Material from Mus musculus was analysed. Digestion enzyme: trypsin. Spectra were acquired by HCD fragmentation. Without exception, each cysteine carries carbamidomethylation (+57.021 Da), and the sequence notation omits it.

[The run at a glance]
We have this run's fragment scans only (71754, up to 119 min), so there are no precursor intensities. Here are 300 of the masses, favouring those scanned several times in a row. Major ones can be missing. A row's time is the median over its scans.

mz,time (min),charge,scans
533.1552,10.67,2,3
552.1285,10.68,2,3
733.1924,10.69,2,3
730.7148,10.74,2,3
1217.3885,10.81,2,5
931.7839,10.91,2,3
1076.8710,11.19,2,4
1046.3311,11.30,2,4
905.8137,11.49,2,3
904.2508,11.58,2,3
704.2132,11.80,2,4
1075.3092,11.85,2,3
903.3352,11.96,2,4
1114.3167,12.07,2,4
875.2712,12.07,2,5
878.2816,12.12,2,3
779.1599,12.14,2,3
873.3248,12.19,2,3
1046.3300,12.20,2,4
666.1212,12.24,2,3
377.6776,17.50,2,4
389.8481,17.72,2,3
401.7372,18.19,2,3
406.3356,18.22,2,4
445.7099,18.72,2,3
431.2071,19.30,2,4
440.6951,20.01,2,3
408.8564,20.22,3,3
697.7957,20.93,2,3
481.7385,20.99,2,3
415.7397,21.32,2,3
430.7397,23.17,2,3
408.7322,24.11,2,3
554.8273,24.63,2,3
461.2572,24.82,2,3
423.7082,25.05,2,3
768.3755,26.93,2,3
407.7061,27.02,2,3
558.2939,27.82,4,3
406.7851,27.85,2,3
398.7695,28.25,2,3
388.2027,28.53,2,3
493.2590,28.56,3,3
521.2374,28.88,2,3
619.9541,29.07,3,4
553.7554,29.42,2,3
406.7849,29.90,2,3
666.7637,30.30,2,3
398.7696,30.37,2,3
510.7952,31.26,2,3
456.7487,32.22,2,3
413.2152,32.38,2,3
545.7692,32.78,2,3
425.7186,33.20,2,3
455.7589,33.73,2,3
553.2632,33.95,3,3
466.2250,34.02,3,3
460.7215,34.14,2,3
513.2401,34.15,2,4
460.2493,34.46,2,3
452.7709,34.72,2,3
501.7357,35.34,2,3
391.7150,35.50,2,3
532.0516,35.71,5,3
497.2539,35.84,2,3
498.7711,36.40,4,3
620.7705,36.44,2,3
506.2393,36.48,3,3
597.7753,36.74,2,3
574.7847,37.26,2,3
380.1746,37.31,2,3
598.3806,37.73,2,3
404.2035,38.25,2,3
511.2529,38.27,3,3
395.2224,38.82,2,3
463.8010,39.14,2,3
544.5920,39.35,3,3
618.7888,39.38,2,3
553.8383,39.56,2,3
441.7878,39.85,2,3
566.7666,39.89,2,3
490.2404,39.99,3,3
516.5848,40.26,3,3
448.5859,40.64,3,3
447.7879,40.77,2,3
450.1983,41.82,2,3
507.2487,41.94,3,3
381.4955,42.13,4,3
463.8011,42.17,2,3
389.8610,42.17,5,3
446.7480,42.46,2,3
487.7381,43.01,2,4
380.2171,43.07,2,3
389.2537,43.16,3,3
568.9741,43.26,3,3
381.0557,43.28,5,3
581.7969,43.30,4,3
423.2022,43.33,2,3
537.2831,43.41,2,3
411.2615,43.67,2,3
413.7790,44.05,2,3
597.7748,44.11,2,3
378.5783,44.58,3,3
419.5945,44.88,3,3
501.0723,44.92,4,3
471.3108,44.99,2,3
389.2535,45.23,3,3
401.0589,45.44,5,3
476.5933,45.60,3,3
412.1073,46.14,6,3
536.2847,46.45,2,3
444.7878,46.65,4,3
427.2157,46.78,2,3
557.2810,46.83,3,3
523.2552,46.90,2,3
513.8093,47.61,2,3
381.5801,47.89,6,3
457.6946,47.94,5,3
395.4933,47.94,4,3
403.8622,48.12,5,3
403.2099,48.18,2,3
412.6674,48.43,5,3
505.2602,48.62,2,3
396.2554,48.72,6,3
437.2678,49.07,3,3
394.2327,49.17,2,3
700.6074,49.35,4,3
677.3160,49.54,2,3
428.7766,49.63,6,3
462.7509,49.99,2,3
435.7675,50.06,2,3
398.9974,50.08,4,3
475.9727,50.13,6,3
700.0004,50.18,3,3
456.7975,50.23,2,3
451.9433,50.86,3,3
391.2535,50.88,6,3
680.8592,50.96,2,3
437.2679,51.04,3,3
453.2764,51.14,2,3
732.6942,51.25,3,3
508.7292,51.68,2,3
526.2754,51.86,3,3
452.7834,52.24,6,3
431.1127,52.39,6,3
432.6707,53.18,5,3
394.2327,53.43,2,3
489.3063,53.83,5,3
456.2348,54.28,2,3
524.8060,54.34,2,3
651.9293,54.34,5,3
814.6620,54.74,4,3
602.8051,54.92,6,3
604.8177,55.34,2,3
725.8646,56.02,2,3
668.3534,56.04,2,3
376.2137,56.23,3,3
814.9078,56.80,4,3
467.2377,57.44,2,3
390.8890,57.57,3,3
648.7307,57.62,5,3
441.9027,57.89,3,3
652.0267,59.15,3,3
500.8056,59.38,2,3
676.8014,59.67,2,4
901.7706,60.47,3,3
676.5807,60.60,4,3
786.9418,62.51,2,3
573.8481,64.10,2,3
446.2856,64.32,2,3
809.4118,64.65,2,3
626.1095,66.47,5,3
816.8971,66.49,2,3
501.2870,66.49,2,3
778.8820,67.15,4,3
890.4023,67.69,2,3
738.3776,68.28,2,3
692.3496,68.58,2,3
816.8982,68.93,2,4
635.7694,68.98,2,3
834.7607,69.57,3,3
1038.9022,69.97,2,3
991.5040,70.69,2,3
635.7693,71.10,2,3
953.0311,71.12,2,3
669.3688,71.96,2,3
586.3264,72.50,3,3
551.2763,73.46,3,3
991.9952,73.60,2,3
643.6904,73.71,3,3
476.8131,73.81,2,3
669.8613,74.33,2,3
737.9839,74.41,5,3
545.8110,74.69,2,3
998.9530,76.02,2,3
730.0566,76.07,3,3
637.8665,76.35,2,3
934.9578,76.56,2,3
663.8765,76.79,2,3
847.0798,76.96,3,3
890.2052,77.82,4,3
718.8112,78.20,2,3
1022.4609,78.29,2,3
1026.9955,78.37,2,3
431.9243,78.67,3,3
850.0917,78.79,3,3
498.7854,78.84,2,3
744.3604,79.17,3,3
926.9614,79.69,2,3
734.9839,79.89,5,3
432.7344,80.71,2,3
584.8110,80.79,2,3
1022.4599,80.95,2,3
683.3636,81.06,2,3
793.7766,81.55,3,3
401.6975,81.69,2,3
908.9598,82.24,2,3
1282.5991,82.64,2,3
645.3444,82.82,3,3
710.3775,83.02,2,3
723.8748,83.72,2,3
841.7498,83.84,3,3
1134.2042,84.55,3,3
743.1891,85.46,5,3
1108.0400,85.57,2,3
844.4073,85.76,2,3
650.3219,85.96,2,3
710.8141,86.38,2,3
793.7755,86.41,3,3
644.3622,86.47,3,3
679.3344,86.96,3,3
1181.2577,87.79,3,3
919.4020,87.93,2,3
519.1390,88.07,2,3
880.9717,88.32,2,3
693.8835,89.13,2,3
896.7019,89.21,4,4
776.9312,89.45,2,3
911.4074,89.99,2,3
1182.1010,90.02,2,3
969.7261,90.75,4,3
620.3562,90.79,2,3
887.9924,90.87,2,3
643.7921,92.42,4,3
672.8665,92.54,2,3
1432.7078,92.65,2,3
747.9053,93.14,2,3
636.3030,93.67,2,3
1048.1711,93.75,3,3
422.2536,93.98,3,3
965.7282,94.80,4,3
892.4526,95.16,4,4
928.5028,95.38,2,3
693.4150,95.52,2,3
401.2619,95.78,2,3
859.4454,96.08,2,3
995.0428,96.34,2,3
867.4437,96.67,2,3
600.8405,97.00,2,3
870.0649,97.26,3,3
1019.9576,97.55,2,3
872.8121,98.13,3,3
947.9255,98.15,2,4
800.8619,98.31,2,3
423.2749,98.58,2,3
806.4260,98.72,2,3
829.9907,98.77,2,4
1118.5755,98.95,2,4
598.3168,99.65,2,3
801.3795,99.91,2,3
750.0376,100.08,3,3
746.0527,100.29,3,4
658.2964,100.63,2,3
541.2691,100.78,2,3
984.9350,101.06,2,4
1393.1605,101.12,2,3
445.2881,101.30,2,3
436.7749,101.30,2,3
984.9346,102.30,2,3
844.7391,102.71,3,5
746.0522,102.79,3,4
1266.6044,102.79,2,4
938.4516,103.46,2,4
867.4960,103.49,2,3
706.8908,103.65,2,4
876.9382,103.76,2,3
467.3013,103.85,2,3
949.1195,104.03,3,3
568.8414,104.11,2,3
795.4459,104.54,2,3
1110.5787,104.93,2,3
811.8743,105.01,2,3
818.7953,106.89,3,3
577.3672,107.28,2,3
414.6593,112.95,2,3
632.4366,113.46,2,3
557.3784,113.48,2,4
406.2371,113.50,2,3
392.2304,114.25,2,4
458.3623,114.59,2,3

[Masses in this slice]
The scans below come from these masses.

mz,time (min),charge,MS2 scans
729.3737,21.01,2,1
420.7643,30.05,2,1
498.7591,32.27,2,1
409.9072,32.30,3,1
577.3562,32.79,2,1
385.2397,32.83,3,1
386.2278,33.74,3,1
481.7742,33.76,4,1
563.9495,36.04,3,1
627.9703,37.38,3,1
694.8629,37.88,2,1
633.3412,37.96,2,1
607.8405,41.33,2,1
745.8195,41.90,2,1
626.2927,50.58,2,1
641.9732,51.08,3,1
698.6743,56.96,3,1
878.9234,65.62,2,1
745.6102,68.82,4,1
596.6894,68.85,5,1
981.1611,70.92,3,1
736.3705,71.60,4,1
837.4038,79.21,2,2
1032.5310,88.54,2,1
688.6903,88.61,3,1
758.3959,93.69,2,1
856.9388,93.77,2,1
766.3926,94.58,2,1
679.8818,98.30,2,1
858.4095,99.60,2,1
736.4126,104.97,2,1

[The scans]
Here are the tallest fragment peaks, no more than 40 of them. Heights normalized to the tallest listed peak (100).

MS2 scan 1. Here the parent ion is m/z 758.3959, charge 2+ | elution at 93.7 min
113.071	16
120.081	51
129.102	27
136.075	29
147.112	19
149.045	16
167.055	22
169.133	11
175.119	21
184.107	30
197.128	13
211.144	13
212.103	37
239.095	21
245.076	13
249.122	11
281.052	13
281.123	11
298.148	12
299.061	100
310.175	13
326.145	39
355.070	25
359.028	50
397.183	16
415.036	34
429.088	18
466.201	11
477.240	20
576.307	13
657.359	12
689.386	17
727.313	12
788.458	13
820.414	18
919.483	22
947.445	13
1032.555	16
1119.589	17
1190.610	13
Ranked matches:
- (+26)-NANASLVYSFLYK (90%)
Identified fragments:
113.071	16	a1
120.081	51	Imm-F
129.102	27	y1-H2O
136.075	29	Imm-Y
147.112	19	y1
149.045	16	?
167.055	22	?
169.133	11	?
175.119	21	?
184.107	30	a2
197.128	13	?
211.144	13	?
212.103	37	b2
239.095	21	?
245.076	13	?
249.122	11	?
281.052	13	?
281.123	11	?
298.148	12	a3
299.061	100	?
310.175	13	y2
326.145	39	b3
355.070	25	?
359.028	50	?
397.183	16	b4
415.036	34	?
429.088	18	?
466.201	11	b5-H2O
477.240	20	?
576.307	13	?
657.359	12	y5
689.386	17	?
727.313	12	?
788.458	13	?
820.414	18	y6
919.483	22	y7
947.445	13	?
1032.555	16	?
1119.589	17	?
1190.610	13	?

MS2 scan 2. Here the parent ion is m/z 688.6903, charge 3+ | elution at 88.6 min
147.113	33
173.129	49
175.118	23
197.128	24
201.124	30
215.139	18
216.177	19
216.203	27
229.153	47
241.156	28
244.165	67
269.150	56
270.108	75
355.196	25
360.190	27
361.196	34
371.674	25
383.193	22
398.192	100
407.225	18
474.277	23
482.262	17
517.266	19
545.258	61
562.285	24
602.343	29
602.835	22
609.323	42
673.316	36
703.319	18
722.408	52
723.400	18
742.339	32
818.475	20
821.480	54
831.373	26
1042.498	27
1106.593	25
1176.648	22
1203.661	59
Ranked matches:
- (+26)-IEEFQSTPGDIVITTYPK (90%)
Identified fragments:
147.113	33	y1
173.129	49	?
175.118	23	?
197.128	24	IT-H2O internal
201.124	30	?
215.139	18	IT internal
216.177	19	?
216.203	27	?
229.153	47	?
241.156	28	a2
244.165	67	y2
269.150	56	b2
270.108	75	PGD internal
355.196	25	?
360.190	27	?
361.196	34	?
371.674	25	?
383.193	22	PGDI internal
398.192	100	b3
407.225	18	y3
474.277	23	?
482.262	17	PGDIV internal
517.266	19	a4
545.258	61	b4
562.285	24	?
602.343	29	?
602.835	22	?
609.323	42	y5
673.316	36	b5
703.319	18	?
722.408	52	y6
723.400	18	?
742.339	32	b6-H2O
818.475	20	?
821.480	54	y7
831.373	26	?
1042.498	27	?
1106.593	25	?
1176.648	22	?
1203.661	59	y11

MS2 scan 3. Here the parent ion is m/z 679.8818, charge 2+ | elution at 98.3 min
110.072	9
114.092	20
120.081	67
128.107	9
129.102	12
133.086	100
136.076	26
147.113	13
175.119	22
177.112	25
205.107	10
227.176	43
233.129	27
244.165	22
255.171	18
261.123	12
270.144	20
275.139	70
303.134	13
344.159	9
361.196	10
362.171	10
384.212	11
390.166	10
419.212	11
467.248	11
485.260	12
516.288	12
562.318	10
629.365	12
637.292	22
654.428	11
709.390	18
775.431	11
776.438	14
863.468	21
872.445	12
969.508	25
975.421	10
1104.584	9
Ranked matches:
- (ac)-VLETVGVFEVPK (90%)
Identified fragments:
110.072	9	?
114.092	20	a1
120.081	67	Imm-F
128.107	9	?
129.102	12	y1-H2O
133.086	100	?
136.076	26	?
147.113	13	y1
175.119	22	?
177.112	25	?
205.107	10	?
227.176	43	a2
233.129	27	?
244.165	22	y2
255.171	18	b2
261.123	12	?
270.144	20	?
275.139	70	?
303.134	13	?
344.159	9	?
361.196	10	?
362.171	10	?
384.212	11	b3
390.166	10	?
419.212	11	?
467.248	11	b4-H2O
485.260	12	b4
516.288	12	?
562.318	10	?
629.365	12	?
637.292	22	?
654.428	11	?
709.390	18	?
775.431	11	y7
776.438	14	?
863.468	21	?
872.445	12	?
969.508	25	?
975.421	10	?
1104.584	9	y10

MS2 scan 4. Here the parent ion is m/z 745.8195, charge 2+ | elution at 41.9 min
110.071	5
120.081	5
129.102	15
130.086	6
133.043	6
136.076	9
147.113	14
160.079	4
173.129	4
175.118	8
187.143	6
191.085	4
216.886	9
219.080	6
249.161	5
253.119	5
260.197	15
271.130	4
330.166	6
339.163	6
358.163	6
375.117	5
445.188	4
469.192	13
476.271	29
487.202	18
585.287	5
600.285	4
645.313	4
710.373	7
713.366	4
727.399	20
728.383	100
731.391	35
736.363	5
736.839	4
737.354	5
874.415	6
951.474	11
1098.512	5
Ranked matches:
- MTCM(ox)GYPGTTLDK (90%)
Identified fragments:
110.071	5	?
120.081	5	?
129.102	15	y1-H2O
130.086	6	y1-NH3
133.043	6	Imm-C(cam)
136.076	9	Imm-Y
147.113	14	y1
160.079	4	?
173.129	4	?
175.118	8	?
187.143	6	?
191.085	4	?
216.886	9	?
219.080	6	?
249.161	5	?
253.119	5	?
260.197	15	?
271.130	4	?
330.166	6	TLD internal
339.163	6	?
358.163	6	?
375.117	5	b3-H2O
445.188	4	?
469.192	13	?
476.271	29	y4
487.202	18	?
585.287	5	PGTTLD internal
600.285	4	?
645.313	4	?
710.373	7	?
713.366	4	?
727.399	20	?
728.383	100	?
731.391	35	y7
736.363	5	?
736.839	4	?
737.354	5	?
874.415	6	?
951.474	11	y9
1098.512	5	y10

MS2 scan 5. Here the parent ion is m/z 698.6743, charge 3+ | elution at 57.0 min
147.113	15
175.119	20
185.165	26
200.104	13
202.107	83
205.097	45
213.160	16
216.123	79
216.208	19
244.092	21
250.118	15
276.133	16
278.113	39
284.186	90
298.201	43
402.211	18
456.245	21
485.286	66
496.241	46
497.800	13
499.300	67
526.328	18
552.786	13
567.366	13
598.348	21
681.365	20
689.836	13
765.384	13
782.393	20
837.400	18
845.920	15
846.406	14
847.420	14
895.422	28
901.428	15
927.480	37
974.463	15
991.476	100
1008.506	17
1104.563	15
Ranked matches:
- FGAQQDTIEIPEKDLM(ox)DK (90%)
Identified fragments:
147.113	15	y1
175.119	20	?
185.165	26	?
200.104	13	?
202.107	83	?
205.097	45	b2
213.160	16	?
216.123	79	?
216.208	19	?
244.092	21	?
250.118	15	?
276.133	16	b3
278.113	39	?
284.186	90	?
298.201	43	?
402.211	18	?
456.245	21	?
485.286	66	?
496.241	46	y8++
497.800	13	?
499.300	67	?
526.328	18	?
552.786	13	y9++
567.366	13	?
598.348	21	?
681.365	20	?
689.836	13	?
765.384	13	y6
782.393	20	?
837.400	18	y14-NH3++
845.920	15	y14++
846.406	14	?
847.420	14	?
895.422	28	?
901.428	15	y15-NH3++
927.480	37	y8-CH4SO
974.463	15	b17++
991.476	100	y8
1008.506	17	?
1104.563	15	y9

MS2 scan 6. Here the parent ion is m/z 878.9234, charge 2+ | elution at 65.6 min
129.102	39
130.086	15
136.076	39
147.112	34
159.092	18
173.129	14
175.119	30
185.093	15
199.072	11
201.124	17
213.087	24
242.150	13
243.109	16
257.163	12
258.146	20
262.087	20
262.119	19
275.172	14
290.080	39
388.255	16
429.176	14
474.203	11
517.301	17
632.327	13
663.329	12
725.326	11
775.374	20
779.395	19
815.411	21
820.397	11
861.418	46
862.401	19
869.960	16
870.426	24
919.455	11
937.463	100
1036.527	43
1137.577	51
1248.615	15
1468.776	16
Ranked matches:
- ETFNQTVGTFDELQK (99%)
Identified fragments:
129.102	39	y1-H2O
130.086	15	y1-NH3
136.076	39	?
147.112	34	y1
159.092	18	?
173.129	14	TV-CO internal
175.119	30	?
185.093	15	?
199.072	11	?
201.124	17	TV internal
213.087	24	b2-H2O
242.150	13	LQ internal
243.109	16	NQ internal
257.163	12	y2-H2O
258.146	20	y2-NH3
262.087	20	?
262.119	19	FN internal
275.172	14	y2
290.080	39	?
388.255	16	y3
429.176	14	?
474.203	11	b4-H2O
517.301	17	y4
632.327	13	y5
663.329	12	?
725.326	11	?
775.374	20	?
779.395	19	y6
815.411	21	?
820.397	11	b7
861.418	46	?
862.401	19	?
869.960	16	?
870.426	24	precursor-NH3++
919.455	11	y8-H2O
937.463	100	y8
1036.527	43	y9
1137.577	51	y10
1248.615	15	y11-NH3
1468.776	16	?

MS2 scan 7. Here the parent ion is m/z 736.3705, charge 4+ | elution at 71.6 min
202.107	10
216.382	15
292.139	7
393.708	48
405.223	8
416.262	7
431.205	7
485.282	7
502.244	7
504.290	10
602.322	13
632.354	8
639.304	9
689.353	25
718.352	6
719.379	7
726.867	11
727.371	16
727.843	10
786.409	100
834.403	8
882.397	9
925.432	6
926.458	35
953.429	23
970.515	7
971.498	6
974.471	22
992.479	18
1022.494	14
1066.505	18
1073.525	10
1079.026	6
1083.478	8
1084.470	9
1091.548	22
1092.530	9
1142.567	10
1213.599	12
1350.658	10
Ranked matches:
- GPHLVQSDGTVPFWAHAGN(deam)AIPSADQIR (95%)
Identified fragments:
202.107	10	?
216.382	15	?
292.139	7	b3
393.708	48	y7++
405.223	8	b4
416.262	7	y3
431.205	7	PFW internal
485.282	7	?
502.244	7	PFWA internal
504.290	10	b5
602.322	13	y5
632.354	8	b6
639.304	9	PFWAH internal
689.353	25	y6
718.352	6	?
719.379	7	b7
726.867	11	?
727.371	16	?
727.843	10	?
786.409	100	y7
834.403	8	b8
882.397	9	?
925.432	6	?
926.458	35	y17++
953.429	23	?
970.515	7	y9
971.498	6	?
974.471	22	b10-H2O
992.479	18	b10
1022.494	14	b20++
1066.505	18	?
1073.525	10	b11-H2O
1079.026	6	b21++
1083.478	8	?
1084.470	9	?
1091.548	22	b11
1092.530	9	?
1142.567	10	y11
1213.599	12	y12
1350.658	10	y13

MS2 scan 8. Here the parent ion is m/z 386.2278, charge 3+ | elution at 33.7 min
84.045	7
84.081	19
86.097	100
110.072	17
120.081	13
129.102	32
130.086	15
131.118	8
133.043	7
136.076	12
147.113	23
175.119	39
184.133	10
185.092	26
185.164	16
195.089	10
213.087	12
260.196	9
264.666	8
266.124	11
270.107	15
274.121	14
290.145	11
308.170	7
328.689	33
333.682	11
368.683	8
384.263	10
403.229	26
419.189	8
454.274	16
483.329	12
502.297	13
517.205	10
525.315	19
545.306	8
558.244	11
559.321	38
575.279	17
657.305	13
Ranked matches:
- KGVVVVGVEDR (99%)
Identified fragments:
84.045	7	Imm-E-H2O
84.081	19	Imm-K-NH3
86.097	100	?
110.072	17	?
120.081	13	?
129.102	32	?
130.086	15	?
131.118	8	?
133.043	7	?
136.076	12	?
147.113	23	?
175.119	39	y1
184.133	10	?
185.092	26	?
185.164	16	?
195.089	10	?
213.087	12	?
260.196	9	?
264.666	8	?
266.124	11	?
270.107	15	?
274.121	14	?
290.145	11	y2
308.170	7	?
328.689	33	?
333.682	11	?
368.683	8	?
384.263	10	b4
403.229	26	?
419.189	8	y3
454.274	16	?
483.329	12	b5
502.297	13	?
517.205	10	?
525.315	19	?
545.306	8	?
558.244	11	?
559.321	38	?
575.279	17	y5
657.305	13	?

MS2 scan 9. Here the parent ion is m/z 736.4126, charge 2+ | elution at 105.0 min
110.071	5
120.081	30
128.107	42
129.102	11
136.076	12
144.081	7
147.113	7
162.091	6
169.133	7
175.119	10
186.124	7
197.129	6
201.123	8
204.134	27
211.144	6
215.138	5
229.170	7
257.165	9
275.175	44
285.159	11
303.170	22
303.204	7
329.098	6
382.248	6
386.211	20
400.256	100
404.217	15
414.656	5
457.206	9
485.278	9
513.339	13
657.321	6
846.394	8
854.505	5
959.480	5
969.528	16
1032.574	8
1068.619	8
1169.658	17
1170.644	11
Ranked matches:
- (ac)-IFTVDNNLLPVGK (80%)
Identified fragments:
110.071	5	?
120.081	30	Imm-F
128.107	42	a1
129.102	11	y1-H2O
136.076	12	?
144.081	7	?
147.113	7	y1
162.091	6	?
169.133	7	PV-CO internal
175.119	10	?
186.124	7	y2-H2O
197.129	6	PV internal
201.123	8	TV internal
204.134	27	y2
211.144	6	LP internal
215.138	5	?
229.170	7	?
257.165	9	?
275.175	44	a2
285.159	11	b2-H2O
303.170	22	b2
303.204	7	y3
329.098	6	?
382.248	6	y4-H2O
386.211	20	b3-H2O
400.256	100	y4
404.217	15	b3
414.656	5	?
457.206	9	DNNL internal
485.278	9	y9++
513.339	13	y5
657.321	6	?
846.394	8	b7
854.505	5	y8
959.480	5	b8
969.528	16	y9
1032.574	8	?
1068.619	8	y10
1169.658	17	y11
1170.644	11	?

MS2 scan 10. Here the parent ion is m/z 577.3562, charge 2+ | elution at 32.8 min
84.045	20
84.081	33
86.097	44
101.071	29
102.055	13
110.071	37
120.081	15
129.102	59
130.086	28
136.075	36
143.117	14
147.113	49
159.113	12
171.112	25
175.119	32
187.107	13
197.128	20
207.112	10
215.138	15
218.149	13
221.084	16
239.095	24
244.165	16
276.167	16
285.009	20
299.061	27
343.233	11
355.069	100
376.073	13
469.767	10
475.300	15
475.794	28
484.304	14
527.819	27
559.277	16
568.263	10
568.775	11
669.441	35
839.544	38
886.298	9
Ranked matches:
- VSQGLGLRPVK (99%)
Identified fragments:
84.045	20	Imm-Q-NH3
84.081	33	Imm-K-NH3
86.097	44	Imm-L/I
101.071	29	Imm-Q
102.055	13	?
110.071	37	?
120.081	15	?
129.102	59	y1-H2O
130.086	28	y1-NH3
136.075	36	?
143.117	14	?
147.113	49	y1
159.113	12	a2
171.112	25	?
175.119	32	?
187.107	13	b2
197.128	20	?
207.112	10	?
215.138	15	?
218.149	13	?
221.084	16	?
239.095	24	?
244.165	16	?
276.167	16	?
285.009	20	?
299.061	27	?
343.233	11	y3
355.069	100	?
376.073	13	?
469.767	10	?
475.300	15	?
475.794	28	y9-NH3++
484.304	14	y9++
527.819	27	y10++
559.277	16	?
568.263	10	?
568.775	11	?
669.441	35	y6
839.544	38	y8
886.298	9	?

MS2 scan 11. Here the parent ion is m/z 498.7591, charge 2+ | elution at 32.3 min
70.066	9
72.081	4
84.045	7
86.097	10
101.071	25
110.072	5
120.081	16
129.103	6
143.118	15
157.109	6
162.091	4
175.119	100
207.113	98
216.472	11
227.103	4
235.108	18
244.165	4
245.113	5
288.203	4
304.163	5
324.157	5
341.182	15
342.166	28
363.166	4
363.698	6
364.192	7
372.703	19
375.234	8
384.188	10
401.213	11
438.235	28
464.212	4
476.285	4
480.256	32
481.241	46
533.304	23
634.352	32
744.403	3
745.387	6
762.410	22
Ranked matches:
- SFQTGTSIR (99%)
Identified fragments:
70.066	9	?
72.081	4	?
84.045	7	Imm-Q-NH3
86.097	10	Imm-L/I
101.071	25	Imm-Q
110.072	5	?
120.081	16	Imm-F
129.103	6	?
143.118	15	?
157.109	6	y1-H2O
162.091	4	?
175.119	100	y1
207.113	98	a2
216.472	11	?
227.103	4	?
235.108	18	b2
244.165	4	?
245.113	5	?
288.203	4	y2
304.163	5	?
324.157	5	?
341.182	15	?
342.166	28	?
363.166	4	b3
363.698	6	?
364.192	7	?
372.703	19	y7-H2O++
375.234	8	y3
384.188	10	?
401.213	11	?
438.235	28	?
464.212	4	b4
476.285	4	y4
480.256	32	?
481.241	46	?
533.304	23	y5
634.352	32	y6
744.403	3	y7-H2O
745.387	6	y7-NH3
762.410	22	y7

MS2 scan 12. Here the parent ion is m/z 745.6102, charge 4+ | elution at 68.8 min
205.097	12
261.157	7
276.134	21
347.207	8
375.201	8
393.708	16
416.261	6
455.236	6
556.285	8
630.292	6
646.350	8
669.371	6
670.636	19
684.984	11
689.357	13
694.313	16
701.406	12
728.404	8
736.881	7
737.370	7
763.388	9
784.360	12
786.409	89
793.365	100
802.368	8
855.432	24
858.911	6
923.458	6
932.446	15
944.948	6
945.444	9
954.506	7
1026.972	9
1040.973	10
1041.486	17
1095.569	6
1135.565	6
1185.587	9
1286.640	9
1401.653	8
Ranked matches: no confident match

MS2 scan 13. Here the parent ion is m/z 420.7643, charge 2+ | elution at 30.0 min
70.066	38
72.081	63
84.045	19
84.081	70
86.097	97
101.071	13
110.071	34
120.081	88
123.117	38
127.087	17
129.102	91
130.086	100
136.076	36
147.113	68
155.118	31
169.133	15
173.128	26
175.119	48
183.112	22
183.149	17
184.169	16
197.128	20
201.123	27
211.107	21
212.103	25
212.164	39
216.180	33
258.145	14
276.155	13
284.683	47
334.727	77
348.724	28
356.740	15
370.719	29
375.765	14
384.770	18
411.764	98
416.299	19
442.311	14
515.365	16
Ranked matches: not identified

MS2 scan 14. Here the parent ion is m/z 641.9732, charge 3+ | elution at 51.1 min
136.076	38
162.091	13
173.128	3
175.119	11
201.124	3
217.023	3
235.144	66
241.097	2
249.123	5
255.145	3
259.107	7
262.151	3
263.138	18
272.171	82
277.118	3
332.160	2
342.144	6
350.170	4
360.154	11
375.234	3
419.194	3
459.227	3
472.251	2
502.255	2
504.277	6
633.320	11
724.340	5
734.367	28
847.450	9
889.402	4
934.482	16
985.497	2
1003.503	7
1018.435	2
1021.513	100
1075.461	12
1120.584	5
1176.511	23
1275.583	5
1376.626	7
Ranked matches:
- (ac)-FSTVTGESGSADTVRDPR (40%)
Identified fragments:
136.076	38	?
162.091	13	a1
173.128	3	?
175.119	11	y1
201.124	3	?
217.023	3	?
235.144	66	?
241.097	2	?
249.123	5	a2
255.145	3	y2-NH3
259.107	7	b2-H2O
262.151	3	?
263.138	18	?
272.171	82	y2
277.118	3	b2
332.160	2	?
342.144	6	?
350.170	4	a3
360.154	11	b3-H2O
375.234	3	?
419.194	3	?
459.227	3	b4-H2O
472.251	2	DTVR internal
502.255	2	?
504.277	6	?
633.320	11	?
724.340	5	y14++
734.367	28	?
847.450	9	?
889.402	4	?
934.482	16	?
985.497	2	?
1003.503	7	?
1018.435	2	?
1021.513	100	?
1075.461	12	?
1120.584	5	?
1176.511	23	?
1275.583	5	?
1376.626	7	?

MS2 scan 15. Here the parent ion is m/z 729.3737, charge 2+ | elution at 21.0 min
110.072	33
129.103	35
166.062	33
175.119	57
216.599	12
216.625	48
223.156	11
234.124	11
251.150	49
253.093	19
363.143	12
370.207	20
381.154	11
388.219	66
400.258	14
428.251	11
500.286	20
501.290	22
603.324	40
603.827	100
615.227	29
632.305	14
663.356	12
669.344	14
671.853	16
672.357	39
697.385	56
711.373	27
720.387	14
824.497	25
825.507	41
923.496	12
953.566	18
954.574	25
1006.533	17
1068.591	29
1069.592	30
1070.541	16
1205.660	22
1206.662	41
Ranked matches:
- KGEITGTVHM(ox)PSGK (60%)
Identified fragments:
110.072	33	Imm-H
129.103	35	y1-H2O
166.062	33	?
175.119	57	?
216.599	12	?
216.625	48	?
223.156	11	?
234.124	11	?
251.150	49	?
253.093	19	?
363.143	12	?
370.207	20	y4-H2O
381.154	11	?
388.219	66	y4
400.258	14	a4
428.251	11	b4
500.286	20	?
501.290	22	?
603.324	40	?
603.827	100	?
615.227	29	?
632.305	14	?
663.356	12	?
669.344	14	b7-H2O
671.853	16	?
672.357	39	?
697.385	56	?
711.373	27	?
720.387	14	?
824.497	25	?
825.507	41	?
923.496	12	b9
953.566	18	?
954.574	25	?
1006.533	17	b10-CH4SO
1068.591	29	?
1069.592	30	?
1070.541	16	b10
1205.660	22	?
1206.662	41	?

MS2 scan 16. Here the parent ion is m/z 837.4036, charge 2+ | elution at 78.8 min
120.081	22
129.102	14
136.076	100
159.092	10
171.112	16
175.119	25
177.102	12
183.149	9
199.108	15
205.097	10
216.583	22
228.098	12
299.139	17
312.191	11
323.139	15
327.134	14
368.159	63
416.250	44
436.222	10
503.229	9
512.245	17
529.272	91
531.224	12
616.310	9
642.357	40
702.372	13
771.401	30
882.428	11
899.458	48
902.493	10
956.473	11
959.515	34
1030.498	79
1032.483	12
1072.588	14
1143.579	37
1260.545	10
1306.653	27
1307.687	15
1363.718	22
Ranked matches:
- GFYYLMQELPQER (99%)
Identified fragments:
120.081	22	Imm-F
129.102	14	?
136.076	100	Imm-Y
159.092	10	?
171.112	16	?
175.119	25	y1
177.102	12	a2
183.149	9	?
199.108	15	?
205.097	10	b2
216.583	22	?
228.098	12	?
299.139	17	YY-CO internal
312.191	11	?
323.139	15	?
327.134	14	YY internal
368.159	63	b3
416.250	44	?
436.222	10	?
503.229	9	a4
512.245	17	y4-NH3
529.272	91	y4
531.224	12	b4
616.310	9	?
642.357	40	y5
702.372	13	?
771.401	30	y6
882.428	11	y7-NH3
899.458	48	y7
902.493	10	?
956.473	11	?
959.515	34	?
1030.498	79	y8
1032.483	12	?
1072.588	14	?
1143.579	37	y9
1260.545	10	?
1306.653	27	y10
1307.687	15	?
1363.718	22	?

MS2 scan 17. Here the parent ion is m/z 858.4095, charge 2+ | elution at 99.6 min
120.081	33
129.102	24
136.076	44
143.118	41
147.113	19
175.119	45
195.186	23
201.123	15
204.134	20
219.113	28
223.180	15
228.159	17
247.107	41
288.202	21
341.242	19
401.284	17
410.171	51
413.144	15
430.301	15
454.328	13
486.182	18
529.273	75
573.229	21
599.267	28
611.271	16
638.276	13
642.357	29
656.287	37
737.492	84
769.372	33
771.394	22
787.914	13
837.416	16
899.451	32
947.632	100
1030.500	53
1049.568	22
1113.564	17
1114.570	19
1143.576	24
Against scan 16, this peptide measures about 42.01 Da heavier. Recurring here: scan 16's y1, y4, y5, y6, y7, y8 and y9. Moved by the same mass: that scan's b2 to 247.107, b3 to 410.171, b4 to 573.229.
Ranked matches:
- (ac)-GFYYLMQELPQER (85%)
Identified fragments:
120.081	33	Imm-F
129.102	24	?
136.076	44	Imm-Y
143.118	41	?
147.113	19	?
175.119	45	y1
195.186	23	?
201.123	15	?
204.134	20	?
219.113	28	a2
223.180	15	?
228.159	17	?
247.107	41	b2
288.202	21	?
341.242	19	?
401.284	17	?
410.171	51	b3
413.144	15	?
430.301	15	?
454.328	13	?
486.182	18	?
529.273	75	y4
573.229	21	b4
599.267	28	?
611.271	16	?
638.276	13	?
642.357	29	y5
656.287	37	?
737.492	84	?
769.372	33	?
771.394	22	y6
787.914	13	?
837.416	16	?
899.451	32	y7
947.632	100	?
1030.500	53	y8
1049.568	22	?
1113.564	17	?
1114.570	19	?
1143.576	24	y9

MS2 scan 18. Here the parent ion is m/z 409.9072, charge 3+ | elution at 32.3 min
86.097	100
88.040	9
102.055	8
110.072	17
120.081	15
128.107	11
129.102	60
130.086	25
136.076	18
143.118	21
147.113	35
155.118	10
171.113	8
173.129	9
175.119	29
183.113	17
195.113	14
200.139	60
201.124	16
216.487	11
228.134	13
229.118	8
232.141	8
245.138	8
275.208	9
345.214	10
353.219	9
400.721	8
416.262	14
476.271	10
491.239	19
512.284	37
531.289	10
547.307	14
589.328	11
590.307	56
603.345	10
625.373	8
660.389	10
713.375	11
Ranked matches:
- QTPKEGVKVNK (60%)
Identified fragments:
86.097	100	?
88.040	9	?
102.055	8	Imm-E
110.072	17	?
120.081	15	?
128.107	11	?
129.102	60	y1-H2O
130.086	25	y1-NH3
136.076	18	?
143.118	21	?
147.113	35	y1
155.118	10	?
171.113	8	?
173.129	9	?
175.119	29	?
183.113	17	?
195.113	14	?
200.139	60	?
201.124	16	?
216.487	11	?
228.134	13	b4++
229.118	8	?
232.141	8	?
245.138	8	?
275.208	9	?
345.214	10	?
353.219	9	?
400.721	8	?
416.262	14	?
476.271	10	?
491.239	19	?
512.284	37	?
531.289	10	?
547.307	14	?
589.328	11	?
590.307	56	?
603.345	10	?
625.373	8	?
660.389	10	?
713.375	11	?

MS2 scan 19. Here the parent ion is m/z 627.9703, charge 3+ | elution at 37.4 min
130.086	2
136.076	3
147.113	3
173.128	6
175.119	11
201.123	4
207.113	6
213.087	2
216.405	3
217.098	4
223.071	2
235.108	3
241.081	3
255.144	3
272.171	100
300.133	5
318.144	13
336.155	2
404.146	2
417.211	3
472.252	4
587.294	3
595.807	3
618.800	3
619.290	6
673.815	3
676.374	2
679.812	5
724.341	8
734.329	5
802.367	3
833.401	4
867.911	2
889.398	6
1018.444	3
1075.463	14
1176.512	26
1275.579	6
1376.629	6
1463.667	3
Ranked matches:
- FSTVTGESGSADTVRDPR (90%)
Identified fragments:
130.086	2	?
136.076	3	?
147.113	3	?
173.128	6	TV-CO internal
175.119	11	y1
201.123	4	TV internal
207.113	6	a2
213.087	2	DP internal
216.405	3	?
217.098	4	b2-H2O
223.071	2	?
235.108	3	b2
241.081	3	?
255.144	3	y2-NH3
272.171	100	y2
300.133	5	?
318.144	13	b3-H2O
336.155	2	b3
404.146	2	?
417.211	3	b4-H2O
472.252	4	DTVR internal
587.294	3	?
595.807	3	?
618.800	3	?
619.290	6	?
673.815	3	y13++
676.374	2	?
679.812	5	?
724.341	8	y14++
734.329	5	?
802.367	3	?
833.401	4	?
867.911	2	y17++
889.398	6	?
1018.444	3	?
1075.463	14	?
1176.512	26	?
1275.579	6	?
1376.629	6	?
1463.667	3	?

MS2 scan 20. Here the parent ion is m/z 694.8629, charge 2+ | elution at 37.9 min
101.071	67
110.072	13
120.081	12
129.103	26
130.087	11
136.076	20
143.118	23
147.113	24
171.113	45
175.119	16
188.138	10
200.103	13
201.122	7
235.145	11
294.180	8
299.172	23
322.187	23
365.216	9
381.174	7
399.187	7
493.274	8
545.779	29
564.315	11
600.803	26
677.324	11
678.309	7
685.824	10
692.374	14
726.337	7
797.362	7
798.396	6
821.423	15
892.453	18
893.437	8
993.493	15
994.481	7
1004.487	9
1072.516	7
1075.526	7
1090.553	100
Ranked matches:
- VAQPTAEQAQAFK (99%)
Identified fragments:
101.071	67	Imm-Q
110.072	13	?
120.081	12	Imm-F
129.103	26	y1-H2O
130.087	11	y1-NH3
136.076	20	?
143.118	23	a2
147.113	24	y1
171.113	45	b2
175.119	16	?
188.138	10	?
200.103	13	AQ internal
201.122	7	?
235.145	11	?
294.180	8	y2
299.172	23	b3
322.187	23	?
365.216	9	y3
381.174	7	?
399.187	7	PTAE internal
493.274	8	y4
545.779	29	y10++
564.315	11	y5
600.803	26	y11-H2O++
677.324	11	?
678.309	7	?
685.824	10	?
692.374	14	y6
726.337	7	?
797.362	7	?
798.396	6	?
821.423	15	y7
892.453	18	y8
893.437	8	?
993.493	15	y9
994.481	7	?
1004.487	9	?
1072.516	7	?
1075.526	7	?
1090.553	100	y10

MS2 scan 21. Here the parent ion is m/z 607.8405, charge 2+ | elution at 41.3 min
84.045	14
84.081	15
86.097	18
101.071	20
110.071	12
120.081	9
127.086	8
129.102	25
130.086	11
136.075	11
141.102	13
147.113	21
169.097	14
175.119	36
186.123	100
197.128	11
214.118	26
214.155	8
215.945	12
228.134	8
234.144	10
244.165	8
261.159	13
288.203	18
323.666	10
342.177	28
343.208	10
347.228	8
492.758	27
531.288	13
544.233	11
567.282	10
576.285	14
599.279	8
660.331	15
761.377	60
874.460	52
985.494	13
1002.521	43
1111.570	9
Ranked matches:
- SPGSVAVSNGVIK (60%)
Identified fragments:
84.045	14	?
84.081	15	Imm-K-NH3
86.097	18	Imm-L/I
101.071	20	?
110.071	12	?
120.081	9	?
127.086	8	?
129.102	25	y1-H2O
130.086	11	y1-NH3
136.075	11	?
141.102	13	?
147.113	21	y1
169.097	14	?
175.119	36	?
186.123	100	?
197.128	11	?
214.118	26	a3
214.155	8	?
215.945	12	?
228.134	8	?
234.144	10	?
244.165	8	?
261.159	13	?
288.203	18	?
323.666	10	?
342.177	28	?
343.208	10	?
347.228	8	?
492.758	27	?
531.288	13	?
544.233	11	?
567.282	10	?
576.285	14	?
599.279	8	?
660.331	15	?
761.377	60	?
874.460	52	?
985.494	13	?
1002.521	43	?
1111.570	9	?
Looks chimeric with: NVQLTENEIR (2+), giving y1 (175.119), y2 (288.203), b3 (342.177), y4 (531.288), y5 (660.331), y6 (761.377), y7 (874.460), y8 (1002.521)

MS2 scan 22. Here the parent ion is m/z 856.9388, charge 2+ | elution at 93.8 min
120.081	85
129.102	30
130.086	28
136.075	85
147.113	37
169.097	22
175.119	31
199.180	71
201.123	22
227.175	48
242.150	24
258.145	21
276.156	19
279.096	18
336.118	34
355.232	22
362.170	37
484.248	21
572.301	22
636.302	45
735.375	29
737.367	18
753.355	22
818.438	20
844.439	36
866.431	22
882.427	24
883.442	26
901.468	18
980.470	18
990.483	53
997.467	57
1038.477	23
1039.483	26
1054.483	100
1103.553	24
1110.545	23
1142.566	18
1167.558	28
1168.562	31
Ranked matches:
- VDFLQLMINSQNYK (90%)
Identified fragments:
120.081	85	Imm-F
129.102	30	y1-H2O
130.086	28	y1-NH3
136.075	85	Imm-Y
147.113	37	y1
169.097	22	?
175.119	31	?
199.180	71	?
201.123	22	?
227.175	48	?
242.150	24	?
258.145	21	?
276.156	19	?
279.096	18	?
336.118	34	?
355.232	22	LQL internal
362.170	37	b3
484.248	21	?
572.301	22	?
636.302	45	?
735.375	29	?
737.367	18	?
753.355	22	y6
818.438	20	?
844.439	36	?
866.431	22	y7
882.427	24	?
883.442	26	?
901.468	18	?
980.470	18	?
990.483	53	?
997.467	57	y8
1038.477	23	?
1039.483	26	?
1054.483	100	?
1103.553	24	?
1110.545	23	y9
1142.566	18	?
1167.558	28	?
1168.562	31	?

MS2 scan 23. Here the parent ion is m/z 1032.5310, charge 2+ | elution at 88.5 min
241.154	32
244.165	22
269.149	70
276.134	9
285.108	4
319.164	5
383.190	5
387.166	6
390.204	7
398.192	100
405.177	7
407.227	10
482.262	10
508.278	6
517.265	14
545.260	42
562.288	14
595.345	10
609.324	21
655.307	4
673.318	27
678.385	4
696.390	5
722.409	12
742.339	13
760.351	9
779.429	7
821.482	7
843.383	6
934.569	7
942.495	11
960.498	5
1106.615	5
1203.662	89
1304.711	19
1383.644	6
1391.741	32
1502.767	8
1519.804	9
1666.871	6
The same neutral mass as scan 2, at another charge and at about the same time. Recurring here: scan 2's b4, b5, y2, y3, y5, y6, y7 and y11.
Ranked matches:
- (+26)-IEEFQSTPGDIVITTYPK (90%)
Identified fragments:
241.154	32	a2
244.165	22	y2
269.149	70	b2
276.134	9	FQ internal
285.108	4	?
319.164	5	?
383.190	5	PGDI internal
387.166	6	EFQ-H2O internal
390.204	7	y3-NH3
398.192	100	b3
405.177	7	EFQ internal
407.227	10	y3
482.262	10	PGDIV internal
508.278	6	y4
517.265	14	a4
545.260	42	b4
562.288	14	?
595.345	10	PGDIVI internal
609.324	21	y5
655.307	4	b5-H2O
673.318	27	b5
678.385	4	?
696.390	5	?
722.409	12	y6
742.339	13	b6-H2O
760.351	9	b6
779.429	7	?
821.482	7	y7
843.383	6	b7-H2O
934.569	7	y8
942.495	11	?
960.498	5	?
1106.615	5	y10
1203.662	89	y11
1304.711	19	y12
1383.644	6	?
1391.741	32	y13
1502.767	8	y14-NH3
1519.804	9	y14
1666.871	6	y15

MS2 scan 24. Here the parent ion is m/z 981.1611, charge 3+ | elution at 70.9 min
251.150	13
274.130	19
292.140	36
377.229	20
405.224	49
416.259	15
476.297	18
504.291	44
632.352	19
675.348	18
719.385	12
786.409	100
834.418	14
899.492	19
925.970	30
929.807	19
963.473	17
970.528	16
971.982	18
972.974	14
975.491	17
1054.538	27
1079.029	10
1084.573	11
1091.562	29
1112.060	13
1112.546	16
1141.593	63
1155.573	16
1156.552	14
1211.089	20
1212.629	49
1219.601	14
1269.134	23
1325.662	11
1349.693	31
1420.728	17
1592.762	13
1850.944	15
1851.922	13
Relative to scan 7, this peptide measures about 0.99 Da lighter. Recurring here: scan 7's b5, b6, b7, b8, b11, y3, y7 and y9. Shifted by that mass, divided by the ion's charge: that scan's y11 to 1141.593, y12 to 1212.629, y13 to 1349.693, y17++ to 925.970.
Ranked matches:
- GPHLVQSDGTVPFWAHAGNAIPSADQIR (99%)
Identified fragments:
251.150	13	HL internal
274.130	19	b3-H2O
292.140	36	b3
377.229	20	a4
405.224	49	b4
416.259	15	y3
476.297	18	a5
504.291	44	b5
632.352	19	b6
675.348	18	y13++
719.385	12	b7
786.409	100	y7
834.418	14	b8
899.492	19	y8
925.970	30	y17++
929.807	19	y26+++
963.473	17	?
970.528	16	y9
971.982	18	?
972.974	14	?
975.491	17	y18++
1054.538	27	y20++
1079.029	10	?
1084.573	11	y10
1091.562	29	b11
1112.060	13	y21++
1112.546	16	?
1141.593	63	y11
1155.573	16	y22++
1156.552	14	?
1211.089	20	y23-NH3++
1212.629	49	y12
1219.601	14	y23++
1269.134	23	y24++
1325.662	11	y25++
1349.693	31	y13
1420.728	17	y14
1592.762	13	b15
1850.944	15	y17
1851.922	13	?

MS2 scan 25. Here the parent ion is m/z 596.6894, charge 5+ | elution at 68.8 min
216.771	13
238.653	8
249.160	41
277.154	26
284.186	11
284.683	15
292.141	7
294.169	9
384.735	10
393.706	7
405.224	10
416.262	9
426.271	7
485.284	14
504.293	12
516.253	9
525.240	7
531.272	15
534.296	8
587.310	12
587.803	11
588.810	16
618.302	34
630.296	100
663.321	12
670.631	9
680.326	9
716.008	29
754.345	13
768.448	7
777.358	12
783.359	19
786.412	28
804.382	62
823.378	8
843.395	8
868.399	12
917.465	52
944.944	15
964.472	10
Ranked matches: no confident match

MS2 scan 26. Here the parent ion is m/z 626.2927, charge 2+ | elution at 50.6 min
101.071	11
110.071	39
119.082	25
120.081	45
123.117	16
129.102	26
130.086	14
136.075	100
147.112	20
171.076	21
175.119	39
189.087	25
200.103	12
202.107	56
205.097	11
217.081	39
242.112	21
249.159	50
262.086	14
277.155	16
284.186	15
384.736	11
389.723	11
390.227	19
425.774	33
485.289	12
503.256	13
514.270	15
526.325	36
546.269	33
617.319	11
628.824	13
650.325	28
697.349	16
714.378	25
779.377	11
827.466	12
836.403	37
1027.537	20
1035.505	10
Ranked matches:
- SEAQWFQEAR (99%)
Identified fragments:
101.071	11	Imm-Q
110.071	39	?
119.082	25	?
120.081	45	Imm-F
123.117	16	?
129.102	26	?
130.086	14	?
136.075	100	?
147.112	20	?
171.076	21	?
175.119	39	y1
189.087	25	a2
200.103	12	?
202.107	56	?
205.097	11	?
217.081	39	b2
242.112	21	?
249.159	50	?
262.086	14	?
277.155	16	?
284.186	15	?
384.736	11	?
389.723	11	?
390.227	19	?
425.774	33	?
485.289	12	?
503.256	13	y4
514.270	15	?
526.325	36	?
546.269	33	?
617.319	11	?
628.824	13	?
650.325	28	y5
697.349	16	?
714.378	25	?
779.377	11	?
827.466	12	?
836.403	37	y6
1027.537	20	?
1035.505	10	y8

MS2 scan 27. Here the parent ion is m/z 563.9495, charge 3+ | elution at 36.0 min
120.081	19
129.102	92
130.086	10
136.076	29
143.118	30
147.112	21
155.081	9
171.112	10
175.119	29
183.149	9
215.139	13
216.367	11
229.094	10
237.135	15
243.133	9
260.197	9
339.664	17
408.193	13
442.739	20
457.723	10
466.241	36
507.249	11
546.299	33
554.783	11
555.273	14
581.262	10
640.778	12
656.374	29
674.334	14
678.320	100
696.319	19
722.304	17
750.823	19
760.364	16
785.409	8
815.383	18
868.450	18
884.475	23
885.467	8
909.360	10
Ranked matches:
- AVKNFTDVHPDYGAR (99%)
Identified fragments:
120.081	19	Imm-F
129.102	92	?
130.086	10	?
136.076	29	Imm-Y
143.118	30	a2
147.112	21	?
155.081	9	?
171.112	10	b2
175.119	29	y1
183.149	9	?
215.139	13	?
216.367	11	?
229.094	10	?
237.135	15	VH internal
243.133	9	?
260.197	9	?
339.664	17	y6++
408.193	13	y7++
442.739	20	?
457.723	10	y8++
466.241	36	y4
507.249	11	y13+++
546.299	33	?
554.783	11	?
555.273	14	?
581.262	10	y5
640.778	12	?
656.374	29	?
674.334	14	?
678.320	100	y6
696.319	19	y12++
722.304	17	?
750.823	19	?
760.364	16	y13++
785.409	8	?
815.383	18	y7
868.450	18	?
884.475	23	?
885.467	8	?
909.360	10	?

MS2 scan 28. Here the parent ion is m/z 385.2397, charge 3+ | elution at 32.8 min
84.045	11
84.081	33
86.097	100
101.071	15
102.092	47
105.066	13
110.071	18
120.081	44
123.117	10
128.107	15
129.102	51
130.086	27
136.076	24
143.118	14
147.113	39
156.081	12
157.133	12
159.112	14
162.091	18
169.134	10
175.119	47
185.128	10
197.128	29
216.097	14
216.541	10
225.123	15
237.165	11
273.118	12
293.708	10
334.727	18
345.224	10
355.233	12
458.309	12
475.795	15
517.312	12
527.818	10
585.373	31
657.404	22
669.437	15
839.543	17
Same neutral mass as scan 10, in a different charge state and at about the same time. Recurring here: scan 10's y1, y6, y8 and y10++.
Ranked matches:
- VSQGLGLRPVK (90%)
Identified fragments:
84.045	11	Imm-Q-NH3
84.081	33	Imm-K-NH3
86.097	100	Imm-L/I
101.071	15	Imm-Q
102.092	47	?
105.066	13	?
110.071	18	?
120.081	44	?
123.117	10	?
128.107	15	?
129.102	51	y1-H2O
130.086	27	y1-NH3
136.076	24	?
143.118	14	?
147.113	39	y1
156.081	12	?
157.133	12	?
159.112	14	a2
162.091	18	?
169.134	10	?
175.119	47	?
185.128	10	?
197.128	29	?
216.097	14	?
216.541	10	?
225.123	15	?
237.165	11	?
273.118	12	SQG internal
293.708	10	?
334.727	18	?
345.224	10	?
355.233	12	?
458.309	12	?
475.795	15	y9-NH3++
517.312	12	?
527.818	10	y10++
585.373	31	?
657.404	22	?
669.437	15	y6
839.543	17	y8

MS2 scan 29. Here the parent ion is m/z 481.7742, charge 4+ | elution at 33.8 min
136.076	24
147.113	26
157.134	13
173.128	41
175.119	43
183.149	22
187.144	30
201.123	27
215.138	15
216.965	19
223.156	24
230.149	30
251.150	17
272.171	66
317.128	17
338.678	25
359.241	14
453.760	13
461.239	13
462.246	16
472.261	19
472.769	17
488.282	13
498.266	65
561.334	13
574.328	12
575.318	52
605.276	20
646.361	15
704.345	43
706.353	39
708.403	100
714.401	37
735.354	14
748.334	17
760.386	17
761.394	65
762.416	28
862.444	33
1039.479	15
Ranked matches:
- VSHHSGVVALTKPIPEPR (90%)
Identified fragments:
136.076	24	?
147.113	26	?
157.134	13	?
173.128	41	?
175.119	43	y1
183.149	22	?
187.144	30	?
201.123	27	?
215.138	15	?
216.965	19	?
223.156	24	?
230.149	30	?
251.150	17	?
272.171	66	y2
317.128	17	?
338.678	25	?
359.241	14	?
453.760	13	?
461.239	13	?
462.246	16	?
472.261	19	?
472.769	17	?
488.282	13	?
498.266	65	y4
561.334	13	y10++
574.328	12	?
575.318	52	?
605.276	20	b6
646.361	15	?
704.345	43	b7
706.353	39	?
708.403	100	y6
714.401	37	?
735.354	14	?
748.334	17	?
760.386	17	?
761.394	65	?
762.416	28	?
862.444	33	?
1039.479	15	?

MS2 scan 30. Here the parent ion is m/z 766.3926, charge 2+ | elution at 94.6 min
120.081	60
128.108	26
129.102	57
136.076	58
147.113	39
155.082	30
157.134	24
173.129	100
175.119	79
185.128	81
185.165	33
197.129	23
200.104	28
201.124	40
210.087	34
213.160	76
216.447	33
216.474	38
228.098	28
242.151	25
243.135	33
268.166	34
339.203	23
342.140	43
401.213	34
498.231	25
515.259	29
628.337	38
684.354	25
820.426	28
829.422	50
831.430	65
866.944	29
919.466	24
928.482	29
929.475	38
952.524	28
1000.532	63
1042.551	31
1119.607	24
Ranked matches:
- (ac)-NANASLVYSFLYK (40%)
Identified fragments:
120.081	60	Imm-F
128.108	26	?
129.102	57	y1-H2O
136.076	58	Imm-Y
147.113	39	y1
155.082	30	?
157.134	24	?
173.129	100	?
175.119	79	?
185.128	81	?
185.165	33	?
197.129	23	?
200.104	28	a2
201.124	40	?
210.087	34	b2-H2O
213.160	76	?
216.447	33	?
216.474	38	?
228.098	28	b2
242.151	25	?
243.135	33	?
268.166	34	?
339.203	23	?
342.140	43	b3
401.213	34	?
498.231	25	?
515.259	29	?
628.337	38	?
684.354	25	?
820.426	28	y6
829.422	50	?
831.430	65	?
866.944	29	?
919.466	24	?
928.482	29	?
929.475	38	?
952.524	28	?
1000.532	63	?
1042.551	31	?
1119.607	24	y9

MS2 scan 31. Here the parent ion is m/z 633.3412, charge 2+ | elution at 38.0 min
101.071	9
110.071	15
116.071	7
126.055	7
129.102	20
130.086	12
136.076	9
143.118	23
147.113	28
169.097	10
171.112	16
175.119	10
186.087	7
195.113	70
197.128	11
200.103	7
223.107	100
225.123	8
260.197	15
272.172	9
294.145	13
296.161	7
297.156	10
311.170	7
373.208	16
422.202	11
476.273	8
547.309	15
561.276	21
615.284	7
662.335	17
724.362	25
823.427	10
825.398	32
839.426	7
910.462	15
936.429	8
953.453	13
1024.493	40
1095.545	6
Ranked matches:
- (ac)-TVAIHTLDPEK (40%)
Identified fragments:
101.071	9	?
110.071	15	Imm-H
116.071	7	a1
126.055	7	?
129.102	20	y1-H2O
130.086	12	y1-NH3
136.076	9	?
143.118	23	?
147.113	28	y1
169.097	10	?
171.112	16	?
175.119	10	?
186.087	7	?
195.113	70	?
197.128	11	?
200.103	7	?
223.107	100	?
225.123	8	b2-H2O
260.197	15	?
272.172	9	?
294.145	13	?
296.161	7	b3-H2O
297.156	10	?
311.170	7	?
373.208	16	y3
422.202	11	?
476.273	8	?
547.309	15	?
561.276	21	?
615.284	7	?
662.335	17	?
724.362	25	?
823.427	10	?
825.398	32	?
839.426	7	y7
910.462	15	?
936.429	8	?
953.453	13	?
1024.493	40	?
1095.545	6	?

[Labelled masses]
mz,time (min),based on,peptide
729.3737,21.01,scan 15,KGEITGTVHM(ox)PSGK (uncertain)
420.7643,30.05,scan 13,no label
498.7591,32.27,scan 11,SFQTGTSIR
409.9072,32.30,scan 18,QTPKEGVKVNK (uncertain)
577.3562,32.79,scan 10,VSQGLGLRPVK
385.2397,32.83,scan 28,VSQGLGLRPVK
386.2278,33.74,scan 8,KGVVVVGVEDR
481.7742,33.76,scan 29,VSHHSGVVALTKPIPEPR
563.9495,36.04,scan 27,AVKNFTDVHPDYGAR
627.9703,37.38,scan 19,FSTVTGESGSADTVRDPR
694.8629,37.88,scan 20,VAQPTAEQAQAFK
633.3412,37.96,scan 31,(ac)-TVAIHTLDPEK (only a guess)
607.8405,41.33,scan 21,SPGSVAVSNGVIK (uncertain)
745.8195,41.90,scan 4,MTCM(ox)GYPGTTLDK
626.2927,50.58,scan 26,SEAQWFQEAR
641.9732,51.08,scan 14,(ac)-FSTVTGESGSADTVRDPR (only a guess)
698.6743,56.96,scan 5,FGAQQDTIEIPEKDLM(ox)DK
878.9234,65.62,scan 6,ETFNQTVGTFDELQK
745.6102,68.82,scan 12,no label
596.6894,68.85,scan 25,no label
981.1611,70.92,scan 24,GPHLVQSDGTVPFWAHAGNAIPSADQIR
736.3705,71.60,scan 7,GPHLVQSDGTVPFWAHAGN(deam)AIPSADQIR
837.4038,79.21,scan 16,GFYYLMQELPQER
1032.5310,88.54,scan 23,(+26)-IEEFQSTPGDIVITTYPK
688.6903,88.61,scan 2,(+26)-IEEFQSTPGDIVITTYPK
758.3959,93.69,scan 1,(+26)-NANASLVYSFLYK
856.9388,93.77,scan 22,VDFLQLMINSQNYK
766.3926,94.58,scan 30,(ac)-NANASLVYSFLYK (only a guess)
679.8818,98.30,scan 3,(ac)-VLETVGVFEVPK
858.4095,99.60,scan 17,(ac)-GFYYLMQELPQER
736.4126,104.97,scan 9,(ac)-IFTVDNNLLPVGK (uncertain)